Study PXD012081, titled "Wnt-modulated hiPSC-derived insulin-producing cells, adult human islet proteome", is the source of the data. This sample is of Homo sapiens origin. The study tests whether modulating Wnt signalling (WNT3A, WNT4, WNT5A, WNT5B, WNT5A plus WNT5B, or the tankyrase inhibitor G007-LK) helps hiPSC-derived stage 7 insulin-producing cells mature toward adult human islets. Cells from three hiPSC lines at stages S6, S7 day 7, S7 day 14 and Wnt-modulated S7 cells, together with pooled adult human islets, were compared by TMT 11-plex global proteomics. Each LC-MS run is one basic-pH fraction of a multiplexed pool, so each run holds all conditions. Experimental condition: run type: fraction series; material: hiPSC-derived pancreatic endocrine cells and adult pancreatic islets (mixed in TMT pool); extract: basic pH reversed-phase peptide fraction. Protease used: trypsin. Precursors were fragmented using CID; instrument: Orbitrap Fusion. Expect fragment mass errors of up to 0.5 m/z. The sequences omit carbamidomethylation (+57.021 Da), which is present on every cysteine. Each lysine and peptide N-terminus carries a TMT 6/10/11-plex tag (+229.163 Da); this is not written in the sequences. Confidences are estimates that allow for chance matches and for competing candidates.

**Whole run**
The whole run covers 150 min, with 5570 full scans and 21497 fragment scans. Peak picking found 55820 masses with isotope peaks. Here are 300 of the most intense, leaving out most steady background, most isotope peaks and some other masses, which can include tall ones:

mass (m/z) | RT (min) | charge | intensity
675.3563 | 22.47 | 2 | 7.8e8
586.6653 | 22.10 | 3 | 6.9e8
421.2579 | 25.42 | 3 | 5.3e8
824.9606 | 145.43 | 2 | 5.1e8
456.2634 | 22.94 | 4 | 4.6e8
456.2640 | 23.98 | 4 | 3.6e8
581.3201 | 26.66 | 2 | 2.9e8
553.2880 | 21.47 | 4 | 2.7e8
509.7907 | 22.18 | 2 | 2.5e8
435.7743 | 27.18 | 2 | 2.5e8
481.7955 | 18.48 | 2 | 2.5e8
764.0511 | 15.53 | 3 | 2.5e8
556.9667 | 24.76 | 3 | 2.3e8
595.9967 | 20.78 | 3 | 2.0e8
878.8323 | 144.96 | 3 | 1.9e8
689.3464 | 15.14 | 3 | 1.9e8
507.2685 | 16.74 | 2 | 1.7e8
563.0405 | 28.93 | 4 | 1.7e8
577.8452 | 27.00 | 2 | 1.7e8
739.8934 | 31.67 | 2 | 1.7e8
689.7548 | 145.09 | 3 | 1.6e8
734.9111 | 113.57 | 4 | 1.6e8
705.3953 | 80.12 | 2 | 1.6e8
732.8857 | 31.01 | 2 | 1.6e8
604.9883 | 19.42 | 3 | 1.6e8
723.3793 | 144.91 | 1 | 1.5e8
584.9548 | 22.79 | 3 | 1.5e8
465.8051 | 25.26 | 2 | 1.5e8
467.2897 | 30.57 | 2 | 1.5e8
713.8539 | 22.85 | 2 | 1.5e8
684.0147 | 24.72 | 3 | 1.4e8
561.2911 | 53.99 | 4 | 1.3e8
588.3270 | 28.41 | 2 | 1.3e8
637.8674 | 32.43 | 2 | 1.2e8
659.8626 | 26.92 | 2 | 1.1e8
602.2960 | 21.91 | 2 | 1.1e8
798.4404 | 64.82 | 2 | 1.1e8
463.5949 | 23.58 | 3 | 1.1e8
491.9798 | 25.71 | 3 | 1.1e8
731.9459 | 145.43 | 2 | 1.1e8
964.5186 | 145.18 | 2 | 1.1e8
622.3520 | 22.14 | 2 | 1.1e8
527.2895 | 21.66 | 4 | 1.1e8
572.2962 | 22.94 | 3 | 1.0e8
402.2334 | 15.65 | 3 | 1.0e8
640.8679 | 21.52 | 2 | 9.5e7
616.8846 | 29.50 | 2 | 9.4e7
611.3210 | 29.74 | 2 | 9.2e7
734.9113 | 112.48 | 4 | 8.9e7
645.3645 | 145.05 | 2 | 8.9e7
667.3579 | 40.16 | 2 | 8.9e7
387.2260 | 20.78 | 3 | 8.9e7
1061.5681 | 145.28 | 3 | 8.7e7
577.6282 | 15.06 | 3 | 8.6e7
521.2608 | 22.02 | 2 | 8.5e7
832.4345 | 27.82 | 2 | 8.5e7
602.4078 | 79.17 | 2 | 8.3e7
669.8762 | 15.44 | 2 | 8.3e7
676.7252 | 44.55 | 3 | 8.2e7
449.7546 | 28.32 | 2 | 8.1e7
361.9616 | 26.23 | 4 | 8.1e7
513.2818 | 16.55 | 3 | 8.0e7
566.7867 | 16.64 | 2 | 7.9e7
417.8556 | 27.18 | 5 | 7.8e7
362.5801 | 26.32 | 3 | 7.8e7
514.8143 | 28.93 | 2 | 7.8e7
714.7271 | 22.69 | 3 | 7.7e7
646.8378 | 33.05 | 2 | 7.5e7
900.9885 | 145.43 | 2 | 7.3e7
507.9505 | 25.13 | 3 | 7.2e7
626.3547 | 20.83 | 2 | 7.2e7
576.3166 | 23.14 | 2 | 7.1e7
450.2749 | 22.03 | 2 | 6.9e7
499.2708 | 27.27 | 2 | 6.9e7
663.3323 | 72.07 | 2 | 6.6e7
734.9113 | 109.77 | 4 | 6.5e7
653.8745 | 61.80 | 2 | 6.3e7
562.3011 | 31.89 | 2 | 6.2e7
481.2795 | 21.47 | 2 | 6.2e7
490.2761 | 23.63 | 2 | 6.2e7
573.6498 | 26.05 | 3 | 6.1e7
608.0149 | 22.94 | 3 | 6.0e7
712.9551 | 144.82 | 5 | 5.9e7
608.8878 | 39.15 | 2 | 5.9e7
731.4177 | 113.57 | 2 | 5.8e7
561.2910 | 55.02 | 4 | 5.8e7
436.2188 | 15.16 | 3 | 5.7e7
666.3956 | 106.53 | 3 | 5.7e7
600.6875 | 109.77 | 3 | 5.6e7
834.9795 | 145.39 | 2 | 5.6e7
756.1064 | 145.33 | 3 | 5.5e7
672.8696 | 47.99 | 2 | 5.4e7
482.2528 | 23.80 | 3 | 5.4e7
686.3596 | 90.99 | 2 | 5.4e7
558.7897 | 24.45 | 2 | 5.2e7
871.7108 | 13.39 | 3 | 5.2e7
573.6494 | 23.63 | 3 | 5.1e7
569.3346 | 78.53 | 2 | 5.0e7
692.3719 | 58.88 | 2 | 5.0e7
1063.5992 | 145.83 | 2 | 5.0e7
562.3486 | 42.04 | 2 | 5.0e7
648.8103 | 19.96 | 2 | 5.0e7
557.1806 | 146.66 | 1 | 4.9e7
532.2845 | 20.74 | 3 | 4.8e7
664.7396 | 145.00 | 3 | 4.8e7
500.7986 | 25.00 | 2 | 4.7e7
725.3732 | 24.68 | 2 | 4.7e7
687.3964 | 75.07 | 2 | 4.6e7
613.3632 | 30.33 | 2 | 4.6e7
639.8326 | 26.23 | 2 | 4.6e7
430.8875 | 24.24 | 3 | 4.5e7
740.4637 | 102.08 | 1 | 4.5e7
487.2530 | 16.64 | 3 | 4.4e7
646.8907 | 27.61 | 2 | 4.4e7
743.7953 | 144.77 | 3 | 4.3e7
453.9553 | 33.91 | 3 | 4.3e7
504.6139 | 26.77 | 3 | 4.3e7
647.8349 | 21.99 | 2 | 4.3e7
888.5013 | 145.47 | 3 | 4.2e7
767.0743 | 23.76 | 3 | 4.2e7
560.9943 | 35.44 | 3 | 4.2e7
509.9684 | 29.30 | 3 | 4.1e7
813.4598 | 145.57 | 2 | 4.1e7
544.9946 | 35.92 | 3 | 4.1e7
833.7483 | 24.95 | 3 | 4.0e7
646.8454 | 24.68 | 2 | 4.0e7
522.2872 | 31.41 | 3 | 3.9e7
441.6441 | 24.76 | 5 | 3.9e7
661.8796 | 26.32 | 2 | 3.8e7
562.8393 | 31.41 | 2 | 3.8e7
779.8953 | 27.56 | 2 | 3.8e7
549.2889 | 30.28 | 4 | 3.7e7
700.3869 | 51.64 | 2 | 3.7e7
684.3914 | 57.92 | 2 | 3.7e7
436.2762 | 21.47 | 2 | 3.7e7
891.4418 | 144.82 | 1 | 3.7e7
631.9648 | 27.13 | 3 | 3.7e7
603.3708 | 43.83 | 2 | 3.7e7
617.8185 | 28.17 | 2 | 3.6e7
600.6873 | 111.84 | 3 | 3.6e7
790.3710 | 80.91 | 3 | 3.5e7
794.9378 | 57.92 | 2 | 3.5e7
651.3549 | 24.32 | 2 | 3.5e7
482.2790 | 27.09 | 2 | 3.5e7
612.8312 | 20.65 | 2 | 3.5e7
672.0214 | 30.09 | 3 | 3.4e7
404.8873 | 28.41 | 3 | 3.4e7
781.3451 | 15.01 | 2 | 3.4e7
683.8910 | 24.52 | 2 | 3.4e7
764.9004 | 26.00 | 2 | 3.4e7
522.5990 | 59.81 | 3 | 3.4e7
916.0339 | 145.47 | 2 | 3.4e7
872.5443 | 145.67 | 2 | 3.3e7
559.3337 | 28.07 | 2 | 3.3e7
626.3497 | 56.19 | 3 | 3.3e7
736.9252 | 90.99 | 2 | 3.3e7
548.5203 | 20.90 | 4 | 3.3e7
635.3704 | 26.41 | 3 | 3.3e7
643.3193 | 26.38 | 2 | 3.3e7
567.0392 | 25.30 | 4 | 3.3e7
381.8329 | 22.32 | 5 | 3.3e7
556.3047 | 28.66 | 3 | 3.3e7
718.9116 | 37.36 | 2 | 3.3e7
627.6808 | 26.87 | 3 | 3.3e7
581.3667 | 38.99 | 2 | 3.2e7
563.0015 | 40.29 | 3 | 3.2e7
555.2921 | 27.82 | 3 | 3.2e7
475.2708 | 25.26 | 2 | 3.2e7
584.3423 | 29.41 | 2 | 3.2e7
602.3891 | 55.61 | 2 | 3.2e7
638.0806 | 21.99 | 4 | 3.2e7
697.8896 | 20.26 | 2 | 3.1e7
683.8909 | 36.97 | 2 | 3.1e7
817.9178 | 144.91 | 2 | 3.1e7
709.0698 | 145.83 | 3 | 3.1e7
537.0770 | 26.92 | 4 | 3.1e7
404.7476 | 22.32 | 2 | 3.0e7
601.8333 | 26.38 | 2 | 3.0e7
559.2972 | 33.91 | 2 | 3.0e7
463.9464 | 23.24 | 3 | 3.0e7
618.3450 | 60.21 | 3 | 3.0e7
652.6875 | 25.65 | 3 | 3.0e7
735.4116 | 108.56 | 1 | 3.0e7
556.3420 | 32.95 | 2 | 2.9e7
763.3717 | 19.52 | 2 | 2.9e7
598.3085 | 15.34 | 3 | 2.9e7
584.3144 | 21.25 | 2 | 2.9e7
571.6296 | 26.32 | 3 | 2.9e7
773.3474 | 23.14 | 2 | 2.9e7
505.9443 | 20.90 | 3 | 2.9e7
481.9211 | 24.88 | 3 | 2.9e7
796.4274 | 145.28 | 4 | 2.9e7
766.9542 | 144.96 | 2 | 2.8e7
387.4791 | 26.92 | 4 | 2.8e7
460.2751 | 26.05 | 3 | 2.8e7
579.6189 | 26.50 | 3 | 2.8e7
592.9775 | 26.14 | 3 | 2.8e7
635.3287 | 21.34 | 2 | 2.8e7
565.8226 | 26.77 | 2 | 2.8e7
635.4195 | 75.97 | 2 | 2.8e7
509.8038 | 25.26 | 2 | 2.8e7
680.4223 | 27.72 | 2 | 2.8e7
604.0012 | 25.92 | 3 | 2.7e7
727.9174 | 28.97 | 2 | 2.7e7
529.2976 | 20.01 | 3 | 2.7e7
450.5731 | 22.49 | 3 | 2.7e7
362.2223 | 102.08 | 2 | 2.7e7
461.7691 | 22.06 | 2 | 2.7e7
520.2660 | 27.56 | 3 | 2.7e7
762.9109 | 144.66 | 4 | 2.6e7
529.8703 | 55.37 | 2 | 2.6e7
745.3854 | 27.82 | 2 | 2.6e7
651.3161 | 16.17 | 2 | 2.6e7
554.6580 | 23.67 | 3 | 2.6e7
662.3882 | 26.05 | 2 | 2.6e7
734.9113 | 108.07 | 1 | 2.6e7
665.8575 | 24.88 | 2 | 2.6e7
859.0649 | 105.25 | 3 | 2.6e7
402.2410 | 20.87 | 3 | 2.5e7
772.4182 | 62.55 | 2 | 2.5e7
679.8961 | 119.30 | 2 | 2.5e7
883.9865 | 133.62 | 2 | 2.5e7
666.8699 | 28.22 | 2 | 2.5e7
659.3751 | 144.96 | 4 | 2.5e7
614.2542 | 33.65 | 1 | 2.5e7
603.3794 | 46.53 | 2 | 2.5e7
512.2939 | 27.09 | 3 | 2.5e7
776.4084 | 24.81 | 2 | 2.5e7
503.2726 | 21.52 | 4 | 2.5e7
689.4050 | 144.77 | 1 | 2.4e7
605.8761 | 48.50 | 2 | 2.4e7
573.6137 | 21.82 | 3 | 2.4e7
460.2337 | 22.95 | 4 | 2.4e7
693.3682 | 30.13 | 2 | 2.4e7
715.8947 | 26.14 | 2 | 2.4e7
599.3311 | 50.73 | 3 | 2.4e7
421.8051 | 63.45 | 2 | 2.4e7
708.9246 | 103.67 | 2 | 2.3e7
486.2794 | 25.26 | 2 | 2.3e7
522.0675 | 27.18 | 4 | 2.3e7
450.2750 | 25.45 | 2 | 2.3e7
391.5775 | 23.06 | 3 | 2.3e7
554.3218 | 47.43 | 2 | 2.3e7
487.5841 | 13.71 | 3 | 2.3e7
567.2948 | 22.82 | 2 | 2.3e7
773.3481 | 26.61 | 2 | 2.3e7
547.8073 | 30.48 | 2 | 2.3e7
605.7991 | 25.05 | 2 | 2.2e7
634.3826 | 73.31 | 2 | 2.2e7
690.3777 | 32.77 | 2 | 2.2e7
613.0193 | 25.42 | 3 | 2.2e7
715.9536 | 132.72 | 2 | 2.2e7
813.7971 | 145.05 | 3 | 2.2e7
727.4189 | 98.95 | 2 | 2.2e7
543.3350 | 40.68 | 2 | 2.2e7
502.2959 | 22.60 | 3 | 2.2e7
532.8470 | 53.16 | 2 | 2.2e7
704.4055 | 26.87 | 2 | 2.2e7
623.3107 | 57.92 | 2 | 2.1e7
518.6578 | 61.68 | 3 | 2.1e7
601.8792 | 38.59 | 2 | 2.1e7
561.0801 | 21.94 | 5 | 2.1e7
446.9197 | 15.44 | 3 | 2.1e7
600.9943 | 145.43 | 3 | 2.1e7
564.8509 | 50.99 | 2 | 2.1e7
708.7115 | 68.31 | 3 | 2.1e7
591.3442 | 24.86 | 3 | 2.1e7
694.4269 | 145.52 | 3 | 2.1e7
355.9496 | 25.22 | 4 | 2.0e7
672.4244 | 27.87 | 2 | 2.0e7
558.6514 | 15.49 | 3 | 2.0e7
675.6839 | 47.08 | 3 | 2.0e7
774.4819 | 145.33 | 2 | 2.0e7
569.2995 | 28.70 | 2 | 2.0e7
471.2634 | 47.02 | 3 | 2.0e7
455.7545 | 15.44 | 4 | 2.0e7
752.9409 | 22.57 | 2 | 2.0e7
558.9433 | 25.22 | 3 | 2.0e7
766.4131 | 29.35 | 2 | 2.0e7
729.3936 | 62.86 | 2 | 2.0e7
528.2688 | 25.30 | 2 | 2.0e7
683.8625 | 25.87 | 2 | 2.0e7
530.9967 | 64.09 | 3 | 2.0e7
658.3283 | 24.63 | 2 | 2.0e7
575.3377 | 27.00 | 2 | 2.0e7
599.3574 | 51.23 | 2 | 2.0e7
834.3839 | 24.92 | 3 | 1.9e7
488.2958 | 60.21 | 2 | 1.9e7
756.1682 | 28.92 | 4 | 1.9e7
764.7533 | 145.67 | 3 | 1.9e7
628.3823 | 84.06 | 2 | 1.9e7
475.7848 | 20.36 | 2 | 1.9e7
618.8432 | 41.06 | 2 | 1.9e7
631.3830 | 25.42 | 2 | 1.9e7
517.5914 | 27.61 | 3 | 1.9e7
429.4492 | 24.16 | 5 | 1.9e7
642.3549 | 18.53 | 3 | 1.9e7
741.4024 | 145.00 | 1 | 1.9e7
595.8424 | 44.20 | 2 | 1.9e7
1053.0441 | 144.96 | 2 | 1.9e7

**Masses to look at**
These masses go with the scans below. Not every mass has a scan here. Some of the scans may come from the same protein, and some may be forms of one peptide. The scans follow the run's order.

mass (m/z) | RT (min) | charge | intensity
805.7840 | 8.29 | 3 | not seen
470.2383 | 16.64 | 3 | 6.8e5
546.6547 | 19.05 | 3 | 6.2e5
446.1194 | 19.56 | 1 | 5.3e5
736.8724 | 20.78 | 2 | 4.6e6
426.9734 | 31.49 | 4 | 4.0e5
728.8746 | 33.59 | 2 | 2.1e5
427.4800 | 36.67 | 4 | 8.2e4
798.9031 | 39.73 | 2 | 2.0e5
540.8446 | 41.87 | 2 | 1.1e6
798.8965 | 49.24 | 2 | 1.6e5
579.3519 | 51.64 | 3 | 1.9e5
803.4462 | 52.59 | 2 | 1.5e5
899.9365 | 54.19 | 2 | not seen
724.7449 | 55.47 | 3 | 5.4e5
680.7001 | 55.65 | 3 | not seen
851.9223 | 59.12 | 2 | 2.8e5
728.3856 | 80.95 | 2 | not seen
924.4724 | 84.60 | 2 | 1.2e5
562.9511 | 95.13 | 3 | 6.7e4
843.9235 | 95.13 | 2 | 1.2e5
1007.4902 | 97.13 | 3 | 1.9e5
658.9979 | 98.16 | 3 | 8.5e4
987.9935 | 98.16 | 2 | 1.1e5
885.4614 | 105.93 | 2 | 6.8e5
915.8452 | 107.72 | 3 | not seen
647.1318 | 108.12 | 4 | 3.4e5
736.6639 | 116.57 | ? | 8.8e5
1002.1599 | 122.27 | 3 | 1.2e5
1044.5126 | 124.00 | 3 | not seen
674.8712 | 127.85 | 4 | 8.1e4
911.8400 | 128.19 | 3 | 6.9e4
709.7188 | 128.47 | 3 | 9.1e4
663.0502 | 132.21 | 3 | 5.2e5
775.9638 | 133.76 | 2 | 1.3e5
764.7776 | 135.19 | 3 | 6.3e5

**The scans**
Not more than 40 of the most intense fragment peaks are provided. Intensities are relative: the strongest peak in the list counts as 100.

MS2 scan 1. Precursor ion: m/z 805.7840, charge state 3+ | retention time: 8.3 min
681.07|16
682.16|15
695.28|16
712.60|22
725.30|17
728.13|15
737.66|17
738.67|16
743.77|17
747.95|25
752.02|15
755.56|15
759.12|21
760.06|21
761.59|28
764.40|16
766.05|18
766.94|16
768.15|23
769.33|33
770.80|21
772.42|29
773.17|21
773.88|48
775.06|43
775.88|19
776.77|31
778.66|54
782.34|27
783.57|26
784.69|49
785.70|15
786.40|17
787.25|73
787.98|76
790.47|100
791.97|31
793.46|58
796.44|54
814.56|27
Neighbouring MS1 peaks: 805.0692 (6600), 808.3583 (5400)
Top candidate: no confident match

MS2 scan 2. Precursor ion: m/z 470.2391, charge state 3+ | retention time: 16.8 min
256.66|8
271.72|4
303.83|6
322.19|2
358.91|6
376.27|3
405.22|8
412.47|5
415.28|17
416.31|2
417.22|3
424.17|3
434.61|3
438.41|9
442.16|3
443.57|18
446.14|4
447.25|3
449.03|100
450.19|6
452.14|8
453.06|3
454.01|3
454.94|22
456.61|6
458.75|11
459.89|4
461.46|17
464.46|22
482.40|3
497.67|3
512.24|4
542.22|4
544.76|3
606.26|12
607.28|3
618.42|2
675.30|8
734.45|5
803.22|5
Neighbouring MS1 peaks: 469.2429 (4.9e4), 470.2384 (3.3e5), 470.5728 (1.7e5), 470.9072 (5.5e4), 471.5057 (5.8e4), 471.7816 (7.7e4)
Top candidate: NAPYQHM[Oxidation]FR
Certainty: almost certain, 98%
Source protein: Inositol 1,4,5-trisphosphate-gated calcium channel ITPR3 (ITPR3, Q14573)
Annotation: 449.03 [y6++], 464.46 [precursor-H2O+++], 415.28 [b2], 606.26 [y4], 675.30 [b4], 452.14 [y3-NH3], 734.45 [y5], 512.24 [b3], 607.28 [y4 iso1], 453.06 [y3-NH3 iso1], 497.67 [y7++], 322.19 [y2], 416.31 [b2 iso1]

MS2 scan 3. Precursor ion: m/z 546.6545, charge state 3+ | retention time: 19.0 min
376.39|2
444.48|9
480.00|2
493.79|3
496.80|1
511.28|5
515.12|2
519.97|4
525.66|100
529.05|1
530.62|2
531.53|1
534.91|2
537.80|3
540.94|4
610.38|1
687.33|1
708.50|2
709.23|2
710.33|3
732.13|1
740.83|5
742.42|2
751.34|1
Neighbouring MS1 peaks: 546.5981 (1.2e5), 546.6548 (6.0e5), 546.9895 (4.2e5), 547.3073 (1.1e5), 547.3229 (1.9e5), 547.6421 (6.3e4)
Top candidate: ANKDVM[Oxidation]EK
Certainty: highly likely, 90%
Source protein: Hepatoma-derived growth factor-related protein 2 (HDGFL2, Q7Z4V5)
Annotation: 444.48 [b4++], 493.79 [b5++]

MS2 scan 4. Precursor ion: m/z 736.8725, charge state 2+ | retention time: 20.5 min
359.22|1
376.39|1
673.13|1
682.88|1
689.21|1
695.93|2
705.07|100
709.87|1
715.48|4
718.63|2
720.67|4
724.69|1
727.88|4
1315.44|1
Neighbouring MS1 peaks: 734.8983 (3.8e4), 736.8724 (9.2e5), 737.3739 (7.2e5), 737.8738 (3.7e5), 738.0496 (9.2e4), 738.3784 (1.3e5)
Top candidate: EMTETM[Oxidation]EK
Certainty: about even, 50%
Other candidates: EM[Oxidation]TETMEK (less likely, 35%)
Localization is not certain.
Source protein: Unconventional myosin-Va (MYO5A, Q9Y4I1)
Annotation, assuming the first: 727.88 [precursor-H2O++], 720.67 [b4], 376.39 [y1]

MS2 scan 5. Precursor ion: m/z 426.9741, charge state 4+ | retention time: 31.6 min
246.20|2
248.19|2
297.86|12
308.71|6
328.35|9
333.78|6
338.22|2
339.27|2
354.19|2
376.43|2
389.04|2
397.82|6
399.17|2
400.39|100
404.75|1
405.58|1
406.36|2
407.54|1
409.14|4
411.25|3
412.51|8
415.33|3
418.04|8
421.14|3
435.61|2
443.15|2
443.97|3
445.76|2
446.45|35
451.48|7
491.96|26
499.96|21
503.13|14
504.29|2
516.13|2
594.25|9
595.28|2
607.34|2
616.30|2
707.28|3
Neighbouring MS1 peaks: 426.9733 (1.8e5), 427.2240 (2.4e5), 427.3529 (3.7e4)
Top candidate: unidentified

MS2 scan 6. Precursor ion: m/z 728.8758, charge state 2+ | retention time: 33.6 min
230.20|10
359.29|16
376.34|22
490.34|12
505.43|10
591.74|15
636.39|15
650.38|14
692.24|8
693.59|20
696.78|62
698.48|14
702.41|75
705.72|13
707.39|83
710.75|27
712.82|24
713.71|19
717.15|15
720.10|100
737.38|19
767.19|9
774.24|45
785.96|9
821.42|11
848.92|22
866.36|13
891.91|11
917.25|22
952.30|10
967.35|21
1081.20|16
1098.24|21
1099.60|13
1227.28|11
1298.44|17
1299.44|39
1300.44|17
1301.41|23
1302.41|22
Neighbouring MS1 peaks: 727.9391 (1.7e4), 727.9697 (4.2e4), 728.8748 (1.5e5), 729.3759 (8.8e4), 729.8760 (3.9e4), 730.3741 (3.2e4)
Top candidate: EMTETMEK
Certainty: almost certain, 99%
Source protein: Unconventional myosin-Va (MYO5A, Q9Y4I1)
Annotation: 720.10 [precursor-H2O++], 702.41 [b4-H2O], 376.34 [y1], 967.35 [y6], 737.38 [y4], 359.29 [b1], 636.39 [y3], 866.36 [y5], 490.34 [b2], 821.42 [b5], 952.30 [b6], 505.43 [y2]

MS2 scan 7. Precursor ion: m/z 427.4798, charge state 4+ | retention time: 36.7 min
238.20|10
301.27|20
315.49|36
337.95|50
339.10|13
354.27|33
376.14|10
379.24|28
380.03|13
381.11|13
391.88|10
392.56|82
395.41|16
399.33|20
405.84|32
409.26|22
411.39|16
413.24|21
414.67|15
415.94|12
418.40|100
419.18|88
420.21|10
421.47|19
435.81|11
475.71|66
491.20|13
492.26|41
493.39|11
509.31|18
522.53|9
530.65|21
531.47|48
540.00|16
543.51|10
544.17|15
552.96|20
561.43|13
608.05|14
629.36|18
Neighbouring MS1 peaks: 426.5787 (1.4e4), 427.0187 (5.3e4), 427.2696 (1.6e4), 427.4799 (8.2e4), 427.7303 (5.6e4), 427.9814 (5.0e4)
Top candidate: YVHQLFSQHYR
Certainty: almost certain, 99%
Source protein: Ras-related protein Rab-32 (RAB32, Q13637)
Annotation: 475.71 [y7++], 337.95 [y2], 492.26 [b2], 315.49 [b3++], 379.24 [b4++], 552.96 [b7++], 629.36 [b3], 509.31 [b6++], 540.00 [y8++], 493.39 [b2 iso1], 435.81 [b5++]

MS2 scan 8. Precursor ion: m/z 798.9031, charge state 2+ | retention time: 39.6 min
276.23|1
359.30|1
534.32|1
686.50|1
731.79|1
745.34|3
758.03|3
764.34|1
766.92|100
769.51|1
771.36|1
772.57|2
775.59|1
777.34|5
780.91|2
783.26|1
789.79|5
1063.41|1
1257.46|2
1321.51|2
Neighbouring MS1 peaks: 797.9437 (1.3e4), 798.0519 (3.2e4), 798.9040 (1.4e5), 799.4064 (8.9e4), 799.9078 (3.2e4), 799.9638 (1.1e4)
Top candidate: ELTLM[Oxidation]TEEETR
Certainty: highly likely, 90%
Source protein: Lysine-specific demethylase 5A (KDM5A, P29375)
Annotation: 789.79 [precursor-H2O++], 276.23 [y2], 534.32 [y4], 686.50 [b4], 359.30 [b1]

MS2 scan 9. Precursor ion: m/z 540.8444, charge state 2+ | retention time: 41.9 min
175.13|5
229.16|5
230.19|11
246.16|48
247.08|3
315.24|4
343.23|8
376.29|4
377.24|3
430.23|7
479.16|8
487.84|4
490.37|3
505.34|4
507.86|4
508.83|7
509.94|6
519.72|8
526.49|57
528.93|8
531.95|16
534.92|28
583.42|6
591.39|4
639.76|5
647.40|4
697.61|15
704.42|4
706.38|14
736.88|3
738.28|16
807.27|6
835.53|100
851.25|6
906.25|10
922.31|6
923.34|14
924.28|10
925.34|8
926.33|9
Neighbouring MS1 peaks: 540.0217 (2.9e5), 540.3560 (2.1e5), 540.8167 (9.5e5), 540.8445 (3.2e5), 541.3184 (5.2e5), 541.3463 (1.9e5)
Top candidate: unidentified

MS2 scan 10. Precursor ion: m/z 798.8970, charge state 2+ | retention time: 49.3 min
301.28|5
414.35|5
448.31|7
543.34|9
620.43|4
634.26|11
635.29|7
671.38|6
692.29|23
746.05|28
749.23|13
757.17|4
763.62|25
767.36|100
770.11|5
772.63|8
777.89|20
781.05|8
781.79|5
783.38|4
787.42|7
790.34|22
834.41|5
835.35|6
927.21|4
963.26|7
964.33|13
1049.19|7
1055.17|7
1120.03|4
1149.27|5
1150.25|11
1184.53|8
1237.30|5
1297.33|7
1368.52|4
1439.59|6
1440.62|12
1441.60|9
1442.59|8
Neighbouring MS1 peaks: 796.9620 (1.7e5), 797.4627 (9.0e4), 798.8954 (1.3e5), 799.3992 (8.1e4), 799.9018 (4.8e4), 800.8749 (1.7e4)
Top candidate: ALEQYEGESWR
Certainty: almost certain, 99%
Source protein: Endoplasmic reticulum protein SC65 (P3H4, Q92791)
Annotation: 763.62 [y6], 634.26 [y5], 543.34 [b3], 448.31 [y3], 671.38 [b4], 301.28 [b1], 414.35 [b2], 834.41 [b5]

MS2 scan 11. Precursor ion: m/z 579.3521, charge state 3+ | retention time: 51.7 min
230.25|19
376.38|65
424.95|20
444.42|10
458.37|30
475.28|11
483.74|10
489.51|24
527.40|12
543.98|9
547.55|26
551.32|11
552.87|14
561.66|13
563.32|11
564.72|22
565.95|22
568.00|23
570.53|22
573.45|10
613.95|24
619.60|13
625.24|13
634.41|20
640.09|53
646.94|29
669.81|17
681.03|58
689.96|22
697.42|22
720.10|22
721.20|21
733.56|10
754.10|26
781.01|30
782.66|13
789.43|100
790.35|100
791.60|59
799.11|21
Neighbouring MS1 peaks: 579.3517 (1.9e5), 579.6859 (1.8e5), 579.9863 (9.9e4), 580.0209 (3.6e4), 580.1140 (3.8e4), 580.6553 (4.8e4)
Top candidate: LDSTLEKDK
Certainty: almost certain, 98%
Source protein: Mitochondrial inner membrane m-AAA protease component AFG3L2 (AFG3L2, Q9Y4W6)
Annotation: 376.38 [y1], 681.03 [b8++], 640.09 [y7++], 458.37 [b2], 489.51 [y4++], 697.42 [y8++], 424.95 [y3++], 527.40 [b3-H2O], 573.45 [precursor-H2O+++]

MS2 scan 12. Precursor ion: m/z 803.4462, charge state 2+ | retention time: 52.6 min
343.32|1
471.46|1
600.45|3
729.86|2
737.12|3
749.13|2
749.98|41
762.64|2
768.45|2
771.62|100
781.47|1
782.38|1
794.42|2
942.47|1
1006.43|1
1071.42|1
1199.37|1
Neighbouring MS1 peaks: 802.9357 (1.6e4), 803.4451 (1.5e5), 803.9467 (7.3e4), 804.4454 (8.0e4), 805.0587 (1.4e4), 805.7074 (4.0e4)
Top candidate: LQSAM[Oxidation]TEGGVVLR
Certainty: highly likely, 90%
Source protein: Large ribosomal subunit protein uL18m (MRPL18, Q9H0U6)
Annotation: 600.45 [y6], 794.42 [precursor-H2O++], 471.46 [b2], 343.32 [b1]

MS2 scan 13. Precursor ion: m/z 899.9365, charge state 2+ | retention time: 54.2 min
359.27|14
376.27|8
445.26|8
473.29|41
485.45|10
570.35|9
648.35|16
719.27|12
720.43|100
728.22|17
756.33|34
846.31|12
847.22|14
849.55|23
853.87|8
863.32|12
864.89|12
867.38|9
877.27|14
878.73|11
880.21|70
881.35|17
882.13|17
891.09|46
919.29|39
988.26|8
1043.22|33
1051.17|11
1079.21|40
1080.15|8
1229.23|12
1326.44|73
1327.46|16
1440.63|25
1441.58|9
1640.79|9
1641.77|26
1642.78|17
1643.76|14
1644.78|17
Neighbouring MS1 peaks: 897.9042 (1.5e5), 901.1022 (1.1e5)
Top candidate: ENPWYCPSCK
Certainty: almost certain, 99%
Source protein: Ubiquitin carboxyl-terminal hydrolase 11 (USP11, P51784)
Annotation: 720.43 [y4], 1326.44 [y8], 880.21 [y5], 891.09 [precursor-H2O++], 473.29 [b2], 1079.21 [b6], 919.29 [b5], 756.33 [b4], 1043.22 [y6], 1440.63 [y9], 728.22 [a4], 881.35 [y5 iso1], 1327.46 [y8 iso1], 359.27 [b1 or y1-NH3], 863.32 [y5-NH3], 1229.23 [y7], 1441.58 [y9 iso1], 570.35 [b3], 376.27 [y1], 445.26 [a2], 1080.15 [b6 iso1]

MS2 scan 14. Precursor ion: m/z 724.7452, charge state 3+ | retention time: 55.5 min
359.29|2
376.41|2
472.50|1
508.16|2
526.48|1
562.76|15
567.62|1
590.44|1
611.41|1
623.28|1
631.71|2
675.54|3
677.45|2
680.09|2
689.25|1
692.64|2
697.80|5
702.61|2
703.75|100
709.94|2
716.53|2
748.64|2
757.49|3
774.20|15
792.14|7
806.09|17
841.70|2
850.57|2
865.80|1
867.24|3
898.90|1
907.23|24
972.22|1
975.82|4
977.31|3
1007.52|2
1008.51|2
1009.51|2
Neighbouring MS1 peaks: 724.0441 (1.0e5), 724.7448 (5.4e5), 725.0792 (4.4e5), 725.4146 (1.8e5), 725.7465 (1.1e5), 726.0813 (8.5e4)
Top candidate: NM[Oxidation]VPQQALVIRN[Deamidated]GEK
Certainty: about even, 45%
Source protein: Sodium/potassium-transporting ATPase subunit alpha-1 (ATP1A1, P05023), if the peptide is right
Annotation: 806.09 [b12++], 562.76 [y3 or a3], 792.14 [y12++], 359.29 [y1-NH3], 748.64 [b11++]

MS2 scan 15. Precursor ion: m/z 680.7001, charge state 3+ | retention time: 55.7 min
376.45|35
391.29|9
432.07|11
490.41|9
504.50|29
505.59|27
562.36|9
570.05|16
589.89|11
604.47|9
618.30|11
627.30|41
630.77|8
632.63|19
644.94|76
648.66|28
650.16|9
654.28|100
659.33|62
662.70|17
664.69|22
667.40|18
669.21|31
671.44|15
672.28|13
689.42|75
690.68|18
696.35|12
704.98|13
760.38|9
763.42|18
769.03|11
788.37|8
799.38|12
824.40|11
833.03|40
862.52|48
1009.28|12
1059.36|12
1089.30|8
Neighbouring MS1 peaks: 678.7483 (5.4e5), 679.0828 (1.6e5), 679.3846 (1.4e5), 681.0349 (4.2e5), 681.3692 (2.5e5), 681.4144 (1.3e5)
Top candidate: ISSM[Oxidation]VVM[Oxidation]ENVGQQK
Certainty: almost certain, 99%
Source protein: ATP-dependent DNA helicase Q1 (RECQL, P46063)
Annotation: 689.42 [y4], 862.52 [b6], 627.30 [b9++], 833.03 [b13++], 376.45 [y1], 504.50 [y2], 664.69 [b4], 632.63 [y3], 763.42 [b5], 570.05 [b8++], 704.98 [b11++], 769.03 [b12++], 589.89 [y8++], 630.77 [y9-H2O++]

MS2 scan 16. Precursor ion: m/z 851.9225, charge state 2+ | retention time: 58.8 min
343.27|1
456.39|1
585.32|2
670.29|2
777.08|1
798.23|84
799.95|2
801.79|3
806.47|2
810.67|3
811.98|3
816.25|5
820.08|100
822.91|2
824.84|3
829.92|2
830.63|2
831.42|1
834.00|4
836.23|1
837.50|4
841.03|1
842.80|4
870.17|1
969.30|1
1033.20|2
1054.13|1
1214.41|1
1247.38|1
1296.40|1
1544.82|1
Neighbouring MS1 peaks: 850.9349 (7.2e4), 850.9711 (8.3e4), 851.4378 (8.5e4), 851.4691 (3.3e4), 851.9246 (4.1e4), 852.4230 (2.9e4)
Top candidate: LIEM[Oxidation]TAEYACTR
Certainty: highly likely, 90%
Source protein: Complex I assembly factor ACAD9, mitochondrial (ACAD9, Q9H845)
Annotation: 816.25 [b5-NH3], 842.80 [precursor-H2O++], 670.29 [y5]

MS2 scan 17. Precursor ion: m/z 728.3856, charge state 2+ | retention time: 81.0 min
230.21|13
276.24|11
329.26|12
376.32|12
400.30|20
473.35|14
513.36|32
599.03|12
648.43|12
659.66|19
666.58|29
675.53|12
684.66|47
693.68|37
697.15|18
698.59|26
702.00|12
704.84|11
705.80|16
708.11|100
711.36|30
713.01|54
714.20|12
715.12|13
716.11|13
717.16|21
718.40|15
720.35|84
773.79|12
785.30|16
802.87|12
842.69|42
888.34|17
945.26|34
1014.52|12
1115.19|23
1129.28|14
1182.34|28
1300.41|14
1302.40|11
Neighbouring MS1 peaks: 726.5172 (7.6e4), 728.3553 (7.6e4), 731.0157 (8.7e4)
Top candidate: no confident match

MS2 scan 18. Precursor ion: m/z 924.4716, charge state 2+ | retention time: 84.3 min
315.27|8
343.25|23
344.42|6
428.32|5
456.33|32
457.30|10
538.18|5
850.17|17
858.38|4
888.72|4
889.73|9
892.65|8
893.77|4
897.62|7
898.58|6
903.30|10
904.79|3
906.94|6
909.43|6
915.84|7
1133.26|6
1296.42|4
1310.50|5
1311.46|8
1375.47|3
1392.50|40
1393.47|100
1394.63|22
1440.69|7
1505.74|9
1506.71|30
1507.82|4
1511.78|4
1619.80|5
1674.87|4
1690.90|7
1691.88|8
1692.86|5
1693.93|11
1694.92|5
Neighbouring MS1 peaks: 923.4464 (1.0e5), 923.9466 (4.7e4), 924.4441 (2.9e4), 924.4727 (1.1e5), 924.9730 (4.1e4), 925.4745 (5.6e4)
Top candidate: IIPYSSQYEEAYR
Certainty: highly likely, 90%
Source protein: Folliculin (FLCN, Q8NFG4)
Annotation: 1392.50 [y11], 456.33 [b2], 343.25 [b1], 457.30 [b2 iso1], 1505.74 [y12], 315.27 [a1], 428.32 [a2], 538.18 [y4], 1310.50 [b9], 1375.47 [y11-NH3]

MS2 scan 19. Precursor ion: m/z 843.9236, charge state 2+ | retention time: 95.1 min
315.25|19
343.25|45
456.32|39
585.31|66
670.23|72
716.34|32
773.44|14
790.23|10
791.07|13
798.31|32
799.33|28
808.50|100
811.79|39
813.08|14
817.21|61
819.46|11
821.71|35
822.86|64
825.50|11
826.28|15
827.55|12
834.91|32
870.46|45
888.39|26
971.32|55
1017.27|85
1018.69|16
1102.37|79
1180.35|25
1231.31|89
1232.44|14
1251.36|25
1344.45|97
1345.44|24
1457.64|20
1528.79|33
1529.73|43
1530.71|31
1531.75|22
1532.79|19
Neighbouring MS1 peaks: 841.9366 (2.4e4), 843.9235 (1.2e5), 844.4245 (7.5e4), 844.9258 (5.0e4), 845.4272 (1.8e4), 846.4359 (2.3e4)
Top candidate: LIEMTAEYACTR
Certainty: almost certain, 99%
Source protein: Complex I assembly factor ACAD9, mitochondrial (ACAD9, Q9H845)
Annotation: 1344.45 [y11], 1231.31 [y10], 1017.27 [b7], 1102.37 [y9], 670.23 [y5], 585.31 [b3], 817.21 [b5], 971.32 [y8], 870.46 [y7], 343.25 [b1], 456.32 [b2], 834.91 [precursor-H2O++], 716.34 [b4], 888.39 [b6], 1251.36 [b9], 1180.35 [b8], 1345.44 [y11 iso1], 315.25 [a1], 1232.44 [y10 iso1]

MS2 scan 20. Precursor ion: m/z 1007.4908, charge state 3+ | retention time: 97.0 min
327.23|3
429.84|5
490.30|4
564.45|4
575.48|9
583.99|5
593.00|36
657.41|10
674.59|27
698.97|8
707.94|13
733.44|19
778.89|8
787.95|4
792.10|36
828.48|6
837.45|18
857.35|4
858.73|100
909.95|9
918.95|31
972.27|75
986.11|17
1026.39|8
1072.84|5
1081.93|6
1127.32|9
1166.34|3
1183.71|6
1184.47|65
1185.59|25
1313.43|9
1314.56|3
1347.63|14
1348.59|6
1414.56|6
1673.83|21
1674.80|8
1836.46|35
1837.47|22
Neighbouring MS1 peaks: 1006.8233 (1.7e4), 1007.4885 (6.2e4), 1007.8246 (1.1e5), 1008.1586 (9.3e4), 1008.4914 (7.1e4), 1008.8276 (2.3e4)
Top candidate: VFCNM[Oxidation]ETGETCVYPTQPSVAQK
Certainty: almost certain, 99%
Source protein: Collagen alpha-1(I) chain (COL1A1, P02452)
Annotation: 858.73 [y6], 1184.47 [b8 or y9], 593.00 [y9++ or b8++], 1836.46 [b13], 918.95 [b13++ or y14++], 674.59 [y10++ or y4], 1837.47 [b13 iso1], 1673.83 [b12], 733.44 [b4-NH3], 837.45 [b12++], 1347.63 [y10], 707.94 [b10++], 657.41 [b9++ or y4-NH3], 1313.43 [b9], 575.48 [y3], 909.95 [b13-H2O++ or y14-H2O++], 1127.32 [b7], 1674.80 [b12 iso1], 778.89 [b11-H2O++], 1026.39 [b6], 1081.93 [b16++], 1348.59 [y10 iso1], 1414.56 [b10], 828.48 [b12-H2O++], 429.84 [y6++], 1072.84 [b16-H2O++], 787.95 [b11++], 564.45 [b7++], 1166.34 [b8-H2O], 1314.56 [b9 iso1]

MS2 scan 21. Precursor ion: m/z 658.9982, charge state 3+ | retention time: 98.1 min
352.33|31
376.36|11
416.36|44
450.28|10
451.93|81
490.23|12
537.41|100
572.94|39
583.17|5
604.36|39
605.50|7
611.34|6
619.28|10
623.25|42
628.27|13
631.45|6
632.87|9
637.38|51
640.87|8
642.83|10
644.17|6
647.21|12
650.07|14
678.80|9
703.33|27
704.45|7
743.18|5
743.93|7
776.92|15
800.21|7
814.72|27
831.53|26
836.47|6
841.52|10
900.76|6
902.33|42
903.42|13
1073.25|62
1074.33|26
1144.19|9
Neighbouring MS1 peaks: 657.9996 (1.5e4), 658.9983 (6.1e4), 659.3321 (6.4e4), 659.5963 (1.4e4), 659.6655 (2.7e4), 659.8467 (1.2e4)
Top candidate: GYPGVQAPEDLEWER
Certainty: almost certain, 99%
Source protein: Secretogranin-1 (CHGB, P05060)
Annotation: 537.41 [y8++], 451.93 [b7++], 416.36 [b6++], 572.94 [y9++], 604.36 [b4], 352.33 [b5++], 703.33 [b5], 831.53 [b6], 628.27 [y10-NH3++ or y10-H2O++], 490.23 [y3], 450.28 [b2], 619.28 [y4], 678.80 [b11++], 704.45 [b5 iso1], 605.50 [b4 iso1]

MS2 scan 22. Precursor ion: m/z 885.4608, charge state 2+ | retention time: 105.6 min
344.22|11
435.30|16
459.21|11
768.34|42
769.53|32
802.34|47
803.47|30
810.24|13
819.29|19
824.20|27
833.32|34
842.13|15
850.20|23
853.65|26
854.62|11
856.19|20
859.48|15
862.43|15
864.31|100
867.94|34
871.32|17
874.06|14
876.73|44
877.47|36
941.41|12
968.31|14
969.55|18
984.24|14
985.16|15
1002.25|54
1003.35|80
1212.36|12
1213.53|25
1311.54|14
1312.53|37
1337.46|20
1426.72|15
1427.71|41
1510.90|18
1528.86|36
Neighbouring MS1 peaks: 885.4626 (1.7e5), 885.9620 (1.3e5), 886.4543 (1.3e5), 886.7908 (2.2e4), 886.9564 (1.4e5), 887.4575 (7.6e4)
Top candidate: ETNLDSLPLVDTHS
Certainty: highly likely, 85%
Source protein: Vimentin (VIM, P08670)
Annotation: 1002.25 [b7], 802.34 [b5], 876.73 [precursor-H2O++], 768.34 [y7], 803.47 [b5 iso1], 871.32 [b6-H2O], 1426.72 [b11], 1311.54 [b10], 968.31 [y9], 459.21 [y4], 344.22 [y3]

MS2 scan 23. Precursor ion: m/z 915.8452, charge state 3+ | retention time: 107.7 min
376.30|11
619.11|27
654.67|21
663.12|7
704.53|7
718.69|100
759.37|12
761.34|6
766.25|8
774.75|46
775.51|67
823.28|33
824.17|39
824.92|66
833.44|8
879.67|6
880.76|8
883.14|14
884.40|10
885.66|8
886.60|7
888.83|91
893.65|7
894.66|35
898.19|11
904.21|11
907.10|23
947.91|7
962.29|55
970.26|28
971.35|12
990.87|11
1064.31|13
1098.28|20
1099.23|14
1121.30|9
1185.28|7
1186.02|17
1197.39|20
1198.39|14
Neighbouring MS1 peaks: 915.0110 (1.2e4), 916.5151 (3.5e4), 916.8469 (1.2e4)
Top candidate: KVTQSAYAQIVQFGM[Oxidation]NEK
Certainty: almost certain, 99%
Source protein: Mitochondrial inner membrane m-AAA protease component AFG3L2 (AFG3L2, Q9Y4W6)
Annotation: 718.69 [b9++], 888.83 [b12++], 824.92 [b11++], 962.29 [b13++], 774.75 [b10++], 823.28 [y5], 970.26 [y6], 619.11 [y3], 654.67 [b8++], 1098.28 [y7], 1197.39 [y8], 1186.02 [b17++], 1198.39 [y8 iso1], 1099.23 [y7 iso1], 1064.31 [b15++], 971.35 [y6 iso1], 759.37 [a3], 990.87 [b14++], 376.30 [y1], 1121.30 [b16++], 766.25 [y4]

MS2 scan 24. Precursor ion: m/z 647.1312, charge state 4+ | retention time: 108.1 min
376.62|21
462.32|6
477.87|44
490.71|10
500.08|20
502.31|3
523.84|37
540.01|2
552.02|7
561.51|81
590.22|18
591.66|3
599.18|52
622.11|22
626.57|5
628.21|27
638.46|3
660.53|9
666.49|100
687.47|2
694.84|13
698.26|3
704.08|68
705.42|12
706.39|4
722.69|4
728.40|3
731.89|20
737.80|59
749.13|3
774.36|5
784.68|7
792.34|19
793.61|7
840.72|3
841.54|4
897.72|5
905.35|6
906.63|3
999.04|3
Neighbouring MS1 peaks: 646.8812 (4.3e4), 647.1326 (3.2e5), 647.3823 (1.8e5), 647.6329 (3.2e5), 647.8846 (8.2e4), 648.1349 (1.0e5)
Top candidate: KNGGLGHM[Oxidation]NIALLSDLTK
Certainty: almost certain, 99%
Source protein: Thioredoxin-dependent peroxide reductase, mitochondrial (PRDX3, P30048)
Annotation: 704.08 [b16+++], 737.80 [b17+++], 792.34 [y5], 590.22 [y3], 705.42 [y4], 774.36 [y5-H2O], 706.39 [y4 iso1]

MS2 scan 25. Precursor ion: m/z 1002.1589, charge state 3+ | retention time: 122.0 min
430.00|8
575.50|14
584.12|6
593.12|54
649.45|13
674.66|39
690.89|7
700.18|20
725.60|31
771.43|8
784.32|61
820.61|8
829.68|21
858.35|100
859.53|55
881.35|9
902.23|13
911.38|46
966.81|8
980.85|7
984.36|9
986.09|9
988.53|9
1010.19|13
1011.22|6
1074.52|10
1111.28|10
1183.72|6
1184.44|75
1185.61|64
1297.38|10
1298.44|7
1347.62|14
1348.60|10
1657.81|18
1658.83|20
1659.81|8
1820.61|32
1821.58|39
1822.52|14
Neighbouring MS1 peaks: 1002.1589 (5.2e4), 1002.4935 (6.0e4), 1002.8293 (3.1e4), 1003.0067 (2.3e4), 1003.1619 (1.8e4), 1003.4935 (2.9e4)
Compared with scan 20, the neutral mass is about 16.00 Da lighter. Shared peaks include scan 20's y6, y6++ and y10. Moved by the same mass, divided by the ion's charge: that scan's b7 to 1111.28, b9 to 1297.38, b12 to 1657.81, b12++ to 829.68, b13 to 1820.61.
Top candidate: VFCNMETGETCVYPTQPSVAQK
Certainty: highly likely, 90%
Source protein: Collagen alpha-1(I) chain (COL1A1, P02452)
Annotation: 858.35 [y6], 1184.44 [y9], 1185.61 [y9 iso1], 859.53 [y6 iso1], 593.12 [y9++], 911.38 [b13++], 674.66 [y10++ or y4], 1821.58 [b13 iso1], 1820.61 [b13], 829.68 [b12++], 1658.83 [b12 iso1], 1657.81 [b12], 1347.62 [y10], 902.23 [b13-H2O++ or b13-NH3++], 649.45 [b9++], 1010.19 [b6 or b15++], 1111.28 [b7], 1348.60 [y10 iso1], 1297.38 [b9], 881.35 [b5], 430.00 [y6++], 1298.44 [b9 iso1]

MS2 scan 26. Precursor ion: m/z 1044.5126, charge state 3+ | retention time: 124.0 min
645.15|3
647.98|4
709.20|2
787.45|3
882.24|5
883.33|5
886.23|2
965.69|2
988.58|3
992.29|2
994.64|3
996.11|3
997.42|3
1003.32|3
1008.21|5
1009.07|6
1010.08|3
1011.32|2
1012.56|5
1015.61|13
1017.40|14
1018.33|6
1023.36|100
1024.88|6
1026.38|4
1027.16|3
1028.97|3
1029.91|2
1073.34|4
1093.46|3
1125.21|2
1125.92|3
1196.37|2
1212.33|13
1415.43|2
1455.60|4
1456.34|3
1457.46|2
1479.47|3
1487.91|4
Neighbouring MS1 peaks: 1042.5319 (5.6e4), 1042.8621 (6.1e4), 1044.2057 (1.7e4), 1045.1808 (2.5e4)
Top candidate: TYSWDNAQVILVGNKCDM[Oxidation]EEER
Certainty: about even, 60%
Source protein: Ras-related protein Rab-3B (RAB3B, P20337), if the peptide is right
Annotation: 1212.33 [b17++], 882.24 [b5], 1455.60 [y9], 709.20 [y5]

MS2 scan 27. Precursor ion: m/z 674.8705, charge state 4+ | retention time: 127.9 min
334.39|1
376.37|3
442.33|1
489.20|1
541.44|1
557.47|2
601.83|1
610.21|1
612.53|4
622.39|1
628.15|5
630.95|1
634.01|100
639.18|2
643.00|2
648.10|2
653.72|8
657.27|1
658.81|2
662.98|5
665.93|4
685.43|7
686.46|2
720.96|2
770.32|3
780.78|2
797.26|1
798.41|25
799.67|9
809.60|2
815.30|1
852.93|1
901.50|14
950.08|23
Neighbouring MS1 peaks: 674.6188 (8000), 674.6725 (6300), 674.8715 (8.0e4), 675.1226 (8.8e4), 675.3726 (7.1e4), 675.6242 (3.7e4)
Top candidate: VLVSGLPPSGSWQDLKDHM[Oxidation]R
Certainty: highly likely, 90%
Source protein: Serine/arginine-rich splicing factor 9 (SRSF9, Q13242)
Annotation: 634.01 [y14+++], 798.41 [b6], 950.08 [y14++], 901.50 [y13++], 685.43 [b5], 612.53 [b11++], 686.46 [b5 iso1]

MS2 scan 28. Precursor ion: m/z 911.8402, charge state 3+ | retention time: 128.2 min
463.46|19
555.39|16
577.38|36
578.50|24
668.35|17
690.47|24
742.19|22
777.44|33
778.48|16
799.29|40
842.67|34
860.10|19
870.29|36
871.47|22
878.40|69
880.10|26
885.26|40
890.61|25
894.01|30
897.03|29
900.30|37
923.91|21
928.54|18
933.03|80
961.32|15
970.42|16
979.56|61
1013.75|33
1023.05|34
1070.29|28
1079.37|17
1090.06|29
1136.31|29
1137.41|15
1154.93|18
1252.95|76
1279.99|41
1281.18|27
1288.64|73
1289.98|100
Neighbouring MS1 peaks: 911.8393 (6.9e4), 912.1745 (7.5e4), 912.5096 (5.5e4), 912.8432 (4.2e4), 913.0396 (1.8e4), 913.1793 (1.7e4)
Top candidate: PVELSDRETLLNSATTSLNSK
Certainty: almost certain, 99%
Source protein: T-complex protein 1 subunit delta (CCT4, P50991)
Annotation: 878.40 [y6], 979.56 [y7], 799.29 [b12++], 577.38 [y3], 842.67 [b13++], 1013.75 [b17-H2O++], 777.44 [y5], 1090.06 [y18++], 1136.31 [b19++], 1070.29 [b18-H2O++], 690.47 [y4], 742.19 [b11++], 928.54 [b15++], 1154.93 [y19++], 668.35 [b4], 1079.37 [b18++], 555.39 [b3], 778.48 [y5 iso1]

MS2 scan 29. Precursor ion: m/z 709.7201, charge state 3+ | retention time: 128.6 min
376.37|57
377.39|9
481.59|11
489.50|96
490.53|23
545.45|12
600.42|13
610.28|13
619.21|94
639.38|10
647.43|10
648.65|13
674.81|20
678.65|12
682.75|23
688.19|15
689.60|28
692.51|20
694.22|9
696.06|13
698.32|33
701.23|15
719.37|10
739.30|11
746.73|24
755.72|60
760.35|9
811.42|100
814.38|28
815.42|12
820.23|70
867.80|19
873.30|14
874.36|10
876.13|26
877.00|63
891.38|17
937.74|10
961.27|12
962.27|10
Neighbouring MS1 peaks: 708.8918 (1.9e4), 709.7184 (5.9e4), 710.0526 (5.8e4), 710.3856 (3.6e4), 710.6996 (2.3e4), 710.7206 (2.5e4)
Top candidate: EIQTLM[Oxidation]QFGDTEIK
Certainty: almost certain, 99%
Source protein: Heat shock 70 kDa protein 12A (HSPA12A, O43301)
Annotation: 489.50 [y2], 619.21 [b8++], 820.23 [b12++], 755.72 [b11++], 376.37 [y1], 814.38 [b5], 490.53 [y2 iso1], 891.38 [y6], 696.06 [b10-H2O++], 600.42 [b3 or y3-H2O], 545.45 [b7++], 815.42 [b5 iso1], 719.37 [y4], 647.43 [b9++], 377.39 [y1 iso1]

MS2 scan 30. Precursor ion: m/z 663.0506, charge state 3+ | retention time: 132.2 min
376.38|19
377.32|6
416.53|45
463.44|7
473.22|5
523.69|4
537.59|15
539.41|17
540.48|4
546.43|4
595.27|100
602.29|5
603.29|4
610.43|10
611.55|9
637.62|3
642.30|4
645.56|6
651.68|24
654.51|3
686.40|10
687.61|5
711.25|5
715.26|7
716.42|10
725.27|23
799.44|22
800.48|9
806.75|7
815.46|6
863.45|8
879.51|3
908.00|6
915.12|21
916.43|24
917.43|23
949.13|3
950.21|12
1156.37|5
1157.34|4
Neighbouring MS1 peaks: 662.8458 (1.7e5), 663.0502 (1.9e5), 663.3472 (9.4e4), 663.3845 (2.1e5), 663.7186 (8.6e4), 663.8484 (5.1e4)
Top candidate: EKDLEDLFYK
Certainty: almost certain, 99%
Source protein: Serine/arginine-rich splicing factor 9 (SRSF9, Q13242)
Annotation: 595.27 [b6++], 416.53 [b3++], 651.68 [b7++], 725.27 [b8++], 799.44 [y4], 376.38 [y1], 539.41 [y2], 537.59 [b5++], 716.42 [b2], 686.40 [y3], 800.48 [y4 iso1], 377.32 [y1 iso1], 815.46 [y9++], 540.48 [y2 iso1]

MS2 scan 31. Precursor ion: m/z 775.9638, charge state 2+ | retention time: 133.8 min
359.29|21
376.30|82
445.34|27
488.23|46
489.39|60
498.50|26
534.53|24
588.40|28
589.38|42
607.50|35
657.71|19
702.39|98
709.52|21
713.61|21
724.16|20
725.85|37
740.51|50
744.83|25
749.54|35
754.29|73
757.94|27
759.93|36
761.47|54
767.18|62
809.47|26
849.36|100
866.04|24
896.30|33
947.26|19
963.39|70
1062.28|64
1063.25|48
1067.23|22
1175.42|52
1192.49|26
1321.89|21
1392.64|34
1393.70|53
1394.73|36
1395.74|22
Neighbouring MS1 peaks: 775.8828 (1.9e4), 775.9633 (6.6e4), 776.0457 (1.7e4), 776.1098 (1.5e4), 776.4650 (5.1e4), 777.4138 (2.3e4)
Top candidate: EETLFNVIK
Certainty: almost certain, 99%
Source protein: Inositol 1,4,5-trisphosphate-gated calcium channel ITPR3 (ITPR3, Q14573)
Annotation: 849.36 [y5 or b5], 702.39 [y4], 376.30 [y1], 963.39 [b6], 1062.28 [b7], 767.18 [precursor-H2O++], 489.39 [y2], 1175.42 [b8], 1063.25 [b7 iso1], 488.23 [b2], 589.38 [b3], 588.40 [y3], 1192.49 [y8], 359.29 [b1]

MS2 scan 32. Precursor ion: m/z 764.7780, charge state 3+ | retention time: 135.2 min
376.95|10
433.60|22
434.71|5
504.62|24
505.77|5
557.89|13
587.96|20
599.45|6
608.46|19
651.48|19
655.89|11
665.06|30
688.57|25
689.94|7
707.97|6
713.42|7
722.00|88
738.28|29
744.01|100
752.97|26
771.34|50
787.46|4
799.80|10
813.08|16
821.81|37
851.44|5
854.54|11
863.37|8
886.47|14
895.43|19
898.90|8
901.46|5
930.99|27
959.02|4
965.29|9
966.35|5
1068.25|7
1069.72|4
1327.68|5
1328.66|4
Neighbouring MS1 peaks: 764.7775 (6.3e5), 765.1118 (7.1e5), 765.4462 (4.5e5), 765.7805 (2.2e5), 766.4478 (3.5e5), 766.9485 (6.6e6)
Top candidate: FRPLQLETINVTM[Oxidation]AGK
Certainty: almost certain, 99%
Source protein: ATP-dependent DNA helicase Q1 (RECQL, P46063)
Annotation: 771.34 [b11++], 821.81 [b12++], 930.99 [b14++], 504.62 [y3], 433.60 [y2], 895.43 [b13++], 651.48 [y4], 886.47 [b13-H2O++ or b13-NH3++], 655.89 [b9-H2O++ or b9-NH3++], 854.54 [b5-NH3], 376.95 [y5++], 851.44 [y6], 505.77 [y3 iso1], 1327.68 [b9], 434.71 [y2 iso1], 1328.66 [b9 iso1]

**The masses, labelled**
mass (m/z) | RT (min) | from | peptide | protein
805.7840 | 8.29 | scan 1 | unknown | -
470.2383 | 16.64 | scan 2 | NAPYQHM[Oxidation]FR | ITPR3
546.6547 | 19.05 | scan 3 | ANKDVM[Oxidation]EK | HDGFL2
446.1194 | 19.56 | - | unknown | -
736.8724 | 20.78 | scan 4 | EMTETM[Oxidation]EK (site uncertain) | MYO5A
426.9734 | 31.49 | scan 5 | unknown | -
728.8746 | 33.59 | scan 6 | EMTETMEK | MYO5A
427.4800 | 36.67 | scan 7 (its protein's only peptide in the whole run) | YVHQLFSQHYR | RAB32 (rests on one peptide)
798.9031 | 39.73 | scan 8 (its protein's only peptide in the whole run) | ELTLM[Oxidation]TEEETR | KDM5A (rests on one peptide)
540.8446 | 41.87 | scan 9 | unknown | -
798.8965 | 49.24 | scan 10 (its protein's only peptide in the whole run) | ALEQYEGESWR | P3H4 (rests on one peptide)
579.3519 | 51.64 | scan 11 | LDSTLEKDK | AFG3L2
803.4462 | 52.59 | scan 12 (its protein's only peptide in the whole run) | LQSAM[Oxidation]TEGGVVLR | MRPL18 (rests on one peptide)
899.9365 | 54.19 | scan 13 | ENPWYCPSCK | USP11
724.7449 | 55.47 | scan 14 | NM[Oxidation]VPQQALVIRN[Deamidated]GEK (only a guess) | ATP1A1, if the peptide is right
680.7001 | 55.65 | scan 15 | ISSM[Oxidation]VVM[Oxidation]ENVGQQK | RECQL
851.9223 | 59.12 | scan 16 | LIEM[Oxidation]TAEYACTR | ACAD9
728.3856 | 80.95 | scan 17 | unknown | -
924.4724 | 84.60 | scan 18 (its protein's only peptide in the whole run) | IIPYSSQYEEAYR | FLCN (rests on one peptide)
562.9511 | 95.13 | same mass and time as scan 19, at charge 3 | LIEMTAEYACTR | ACAD9
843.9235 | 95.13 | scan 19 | LIEMTAEYACTR | ACAD9
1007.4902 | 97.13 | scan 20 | VFCNM[Oxidation]ETGETCVYPTQPSVAQK | COL1A1
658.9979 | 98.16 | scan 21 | GYPGVQAPEDLEWER | CHGB
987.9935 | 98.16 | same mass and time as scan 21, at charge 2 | GYPGVQAPEDLEWER | CHGB
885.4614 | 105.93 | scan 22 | ETNLDSLPLVDTHS | VIM
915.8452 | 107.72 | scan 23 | KVTQSAYAQIVQFGM[Oxidation]NEK | AFG3L2
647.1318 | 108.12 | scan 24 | KNGGLGHM[Oxidation]NIALLSDLTK | PRDX3
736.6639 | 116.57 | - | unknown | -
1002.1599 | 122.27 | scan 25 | VFCNMETGETCVYPTQPSVAQK | COL1A1
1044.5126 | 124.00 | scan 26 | TYSWDNAQVILVGNKCDM[Oxidation]EEER (uncertain) | RAB3B, if the peptide is right
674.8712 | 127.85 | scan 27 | VLVSGLPPSGSWQDLKDHM[Oxidation]R | SRSF9
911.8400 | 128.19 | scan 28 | PVELSDRETLLNSATTSLNSK | CCT4
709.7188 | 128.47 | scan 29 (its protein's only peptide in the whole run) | EIQTLM[Oxidation]QFGDTEIK | HSPA12A (rests on one peptide)
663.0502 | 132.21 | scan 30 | EKDLEDLFYK | SRSF9
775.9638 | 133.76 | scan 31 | EETLFNVIK | ITPR3
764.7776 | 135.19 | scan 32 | FRPLQLETINVTM[Oxidation]AGK | RECQL

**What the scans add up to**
- Scans 2 and 31: 2 peptides of Inositol 1,4,5-trisphosphate-gated calcium channel ITPR3 (ITPR3, Q14573). These scans cover residues 546-554 and 2352-2360 of its 2671 residues.
- Scans 11 and 23: 2 peptides of Mitochondrial inner membrane m-AAA protease component AFG3L2 (AFG3L2, Q9Y4W6). These scans cover residues 496-504 and 652-669 of its 797 residues.
- Scans 15 and 32: 2 peptides of ATP-dependent DNA helicase Q1 (RECQL, P46063). These scans cover residues 92-107 and 426-439 of its 649 residues.
- Scans 27 and 30: 2 peptides of Serine/arginine-rich splicing factor 9 (SRSF9, Q13242). These scans cover residues 27-36 and 113-132 of its 221 residues.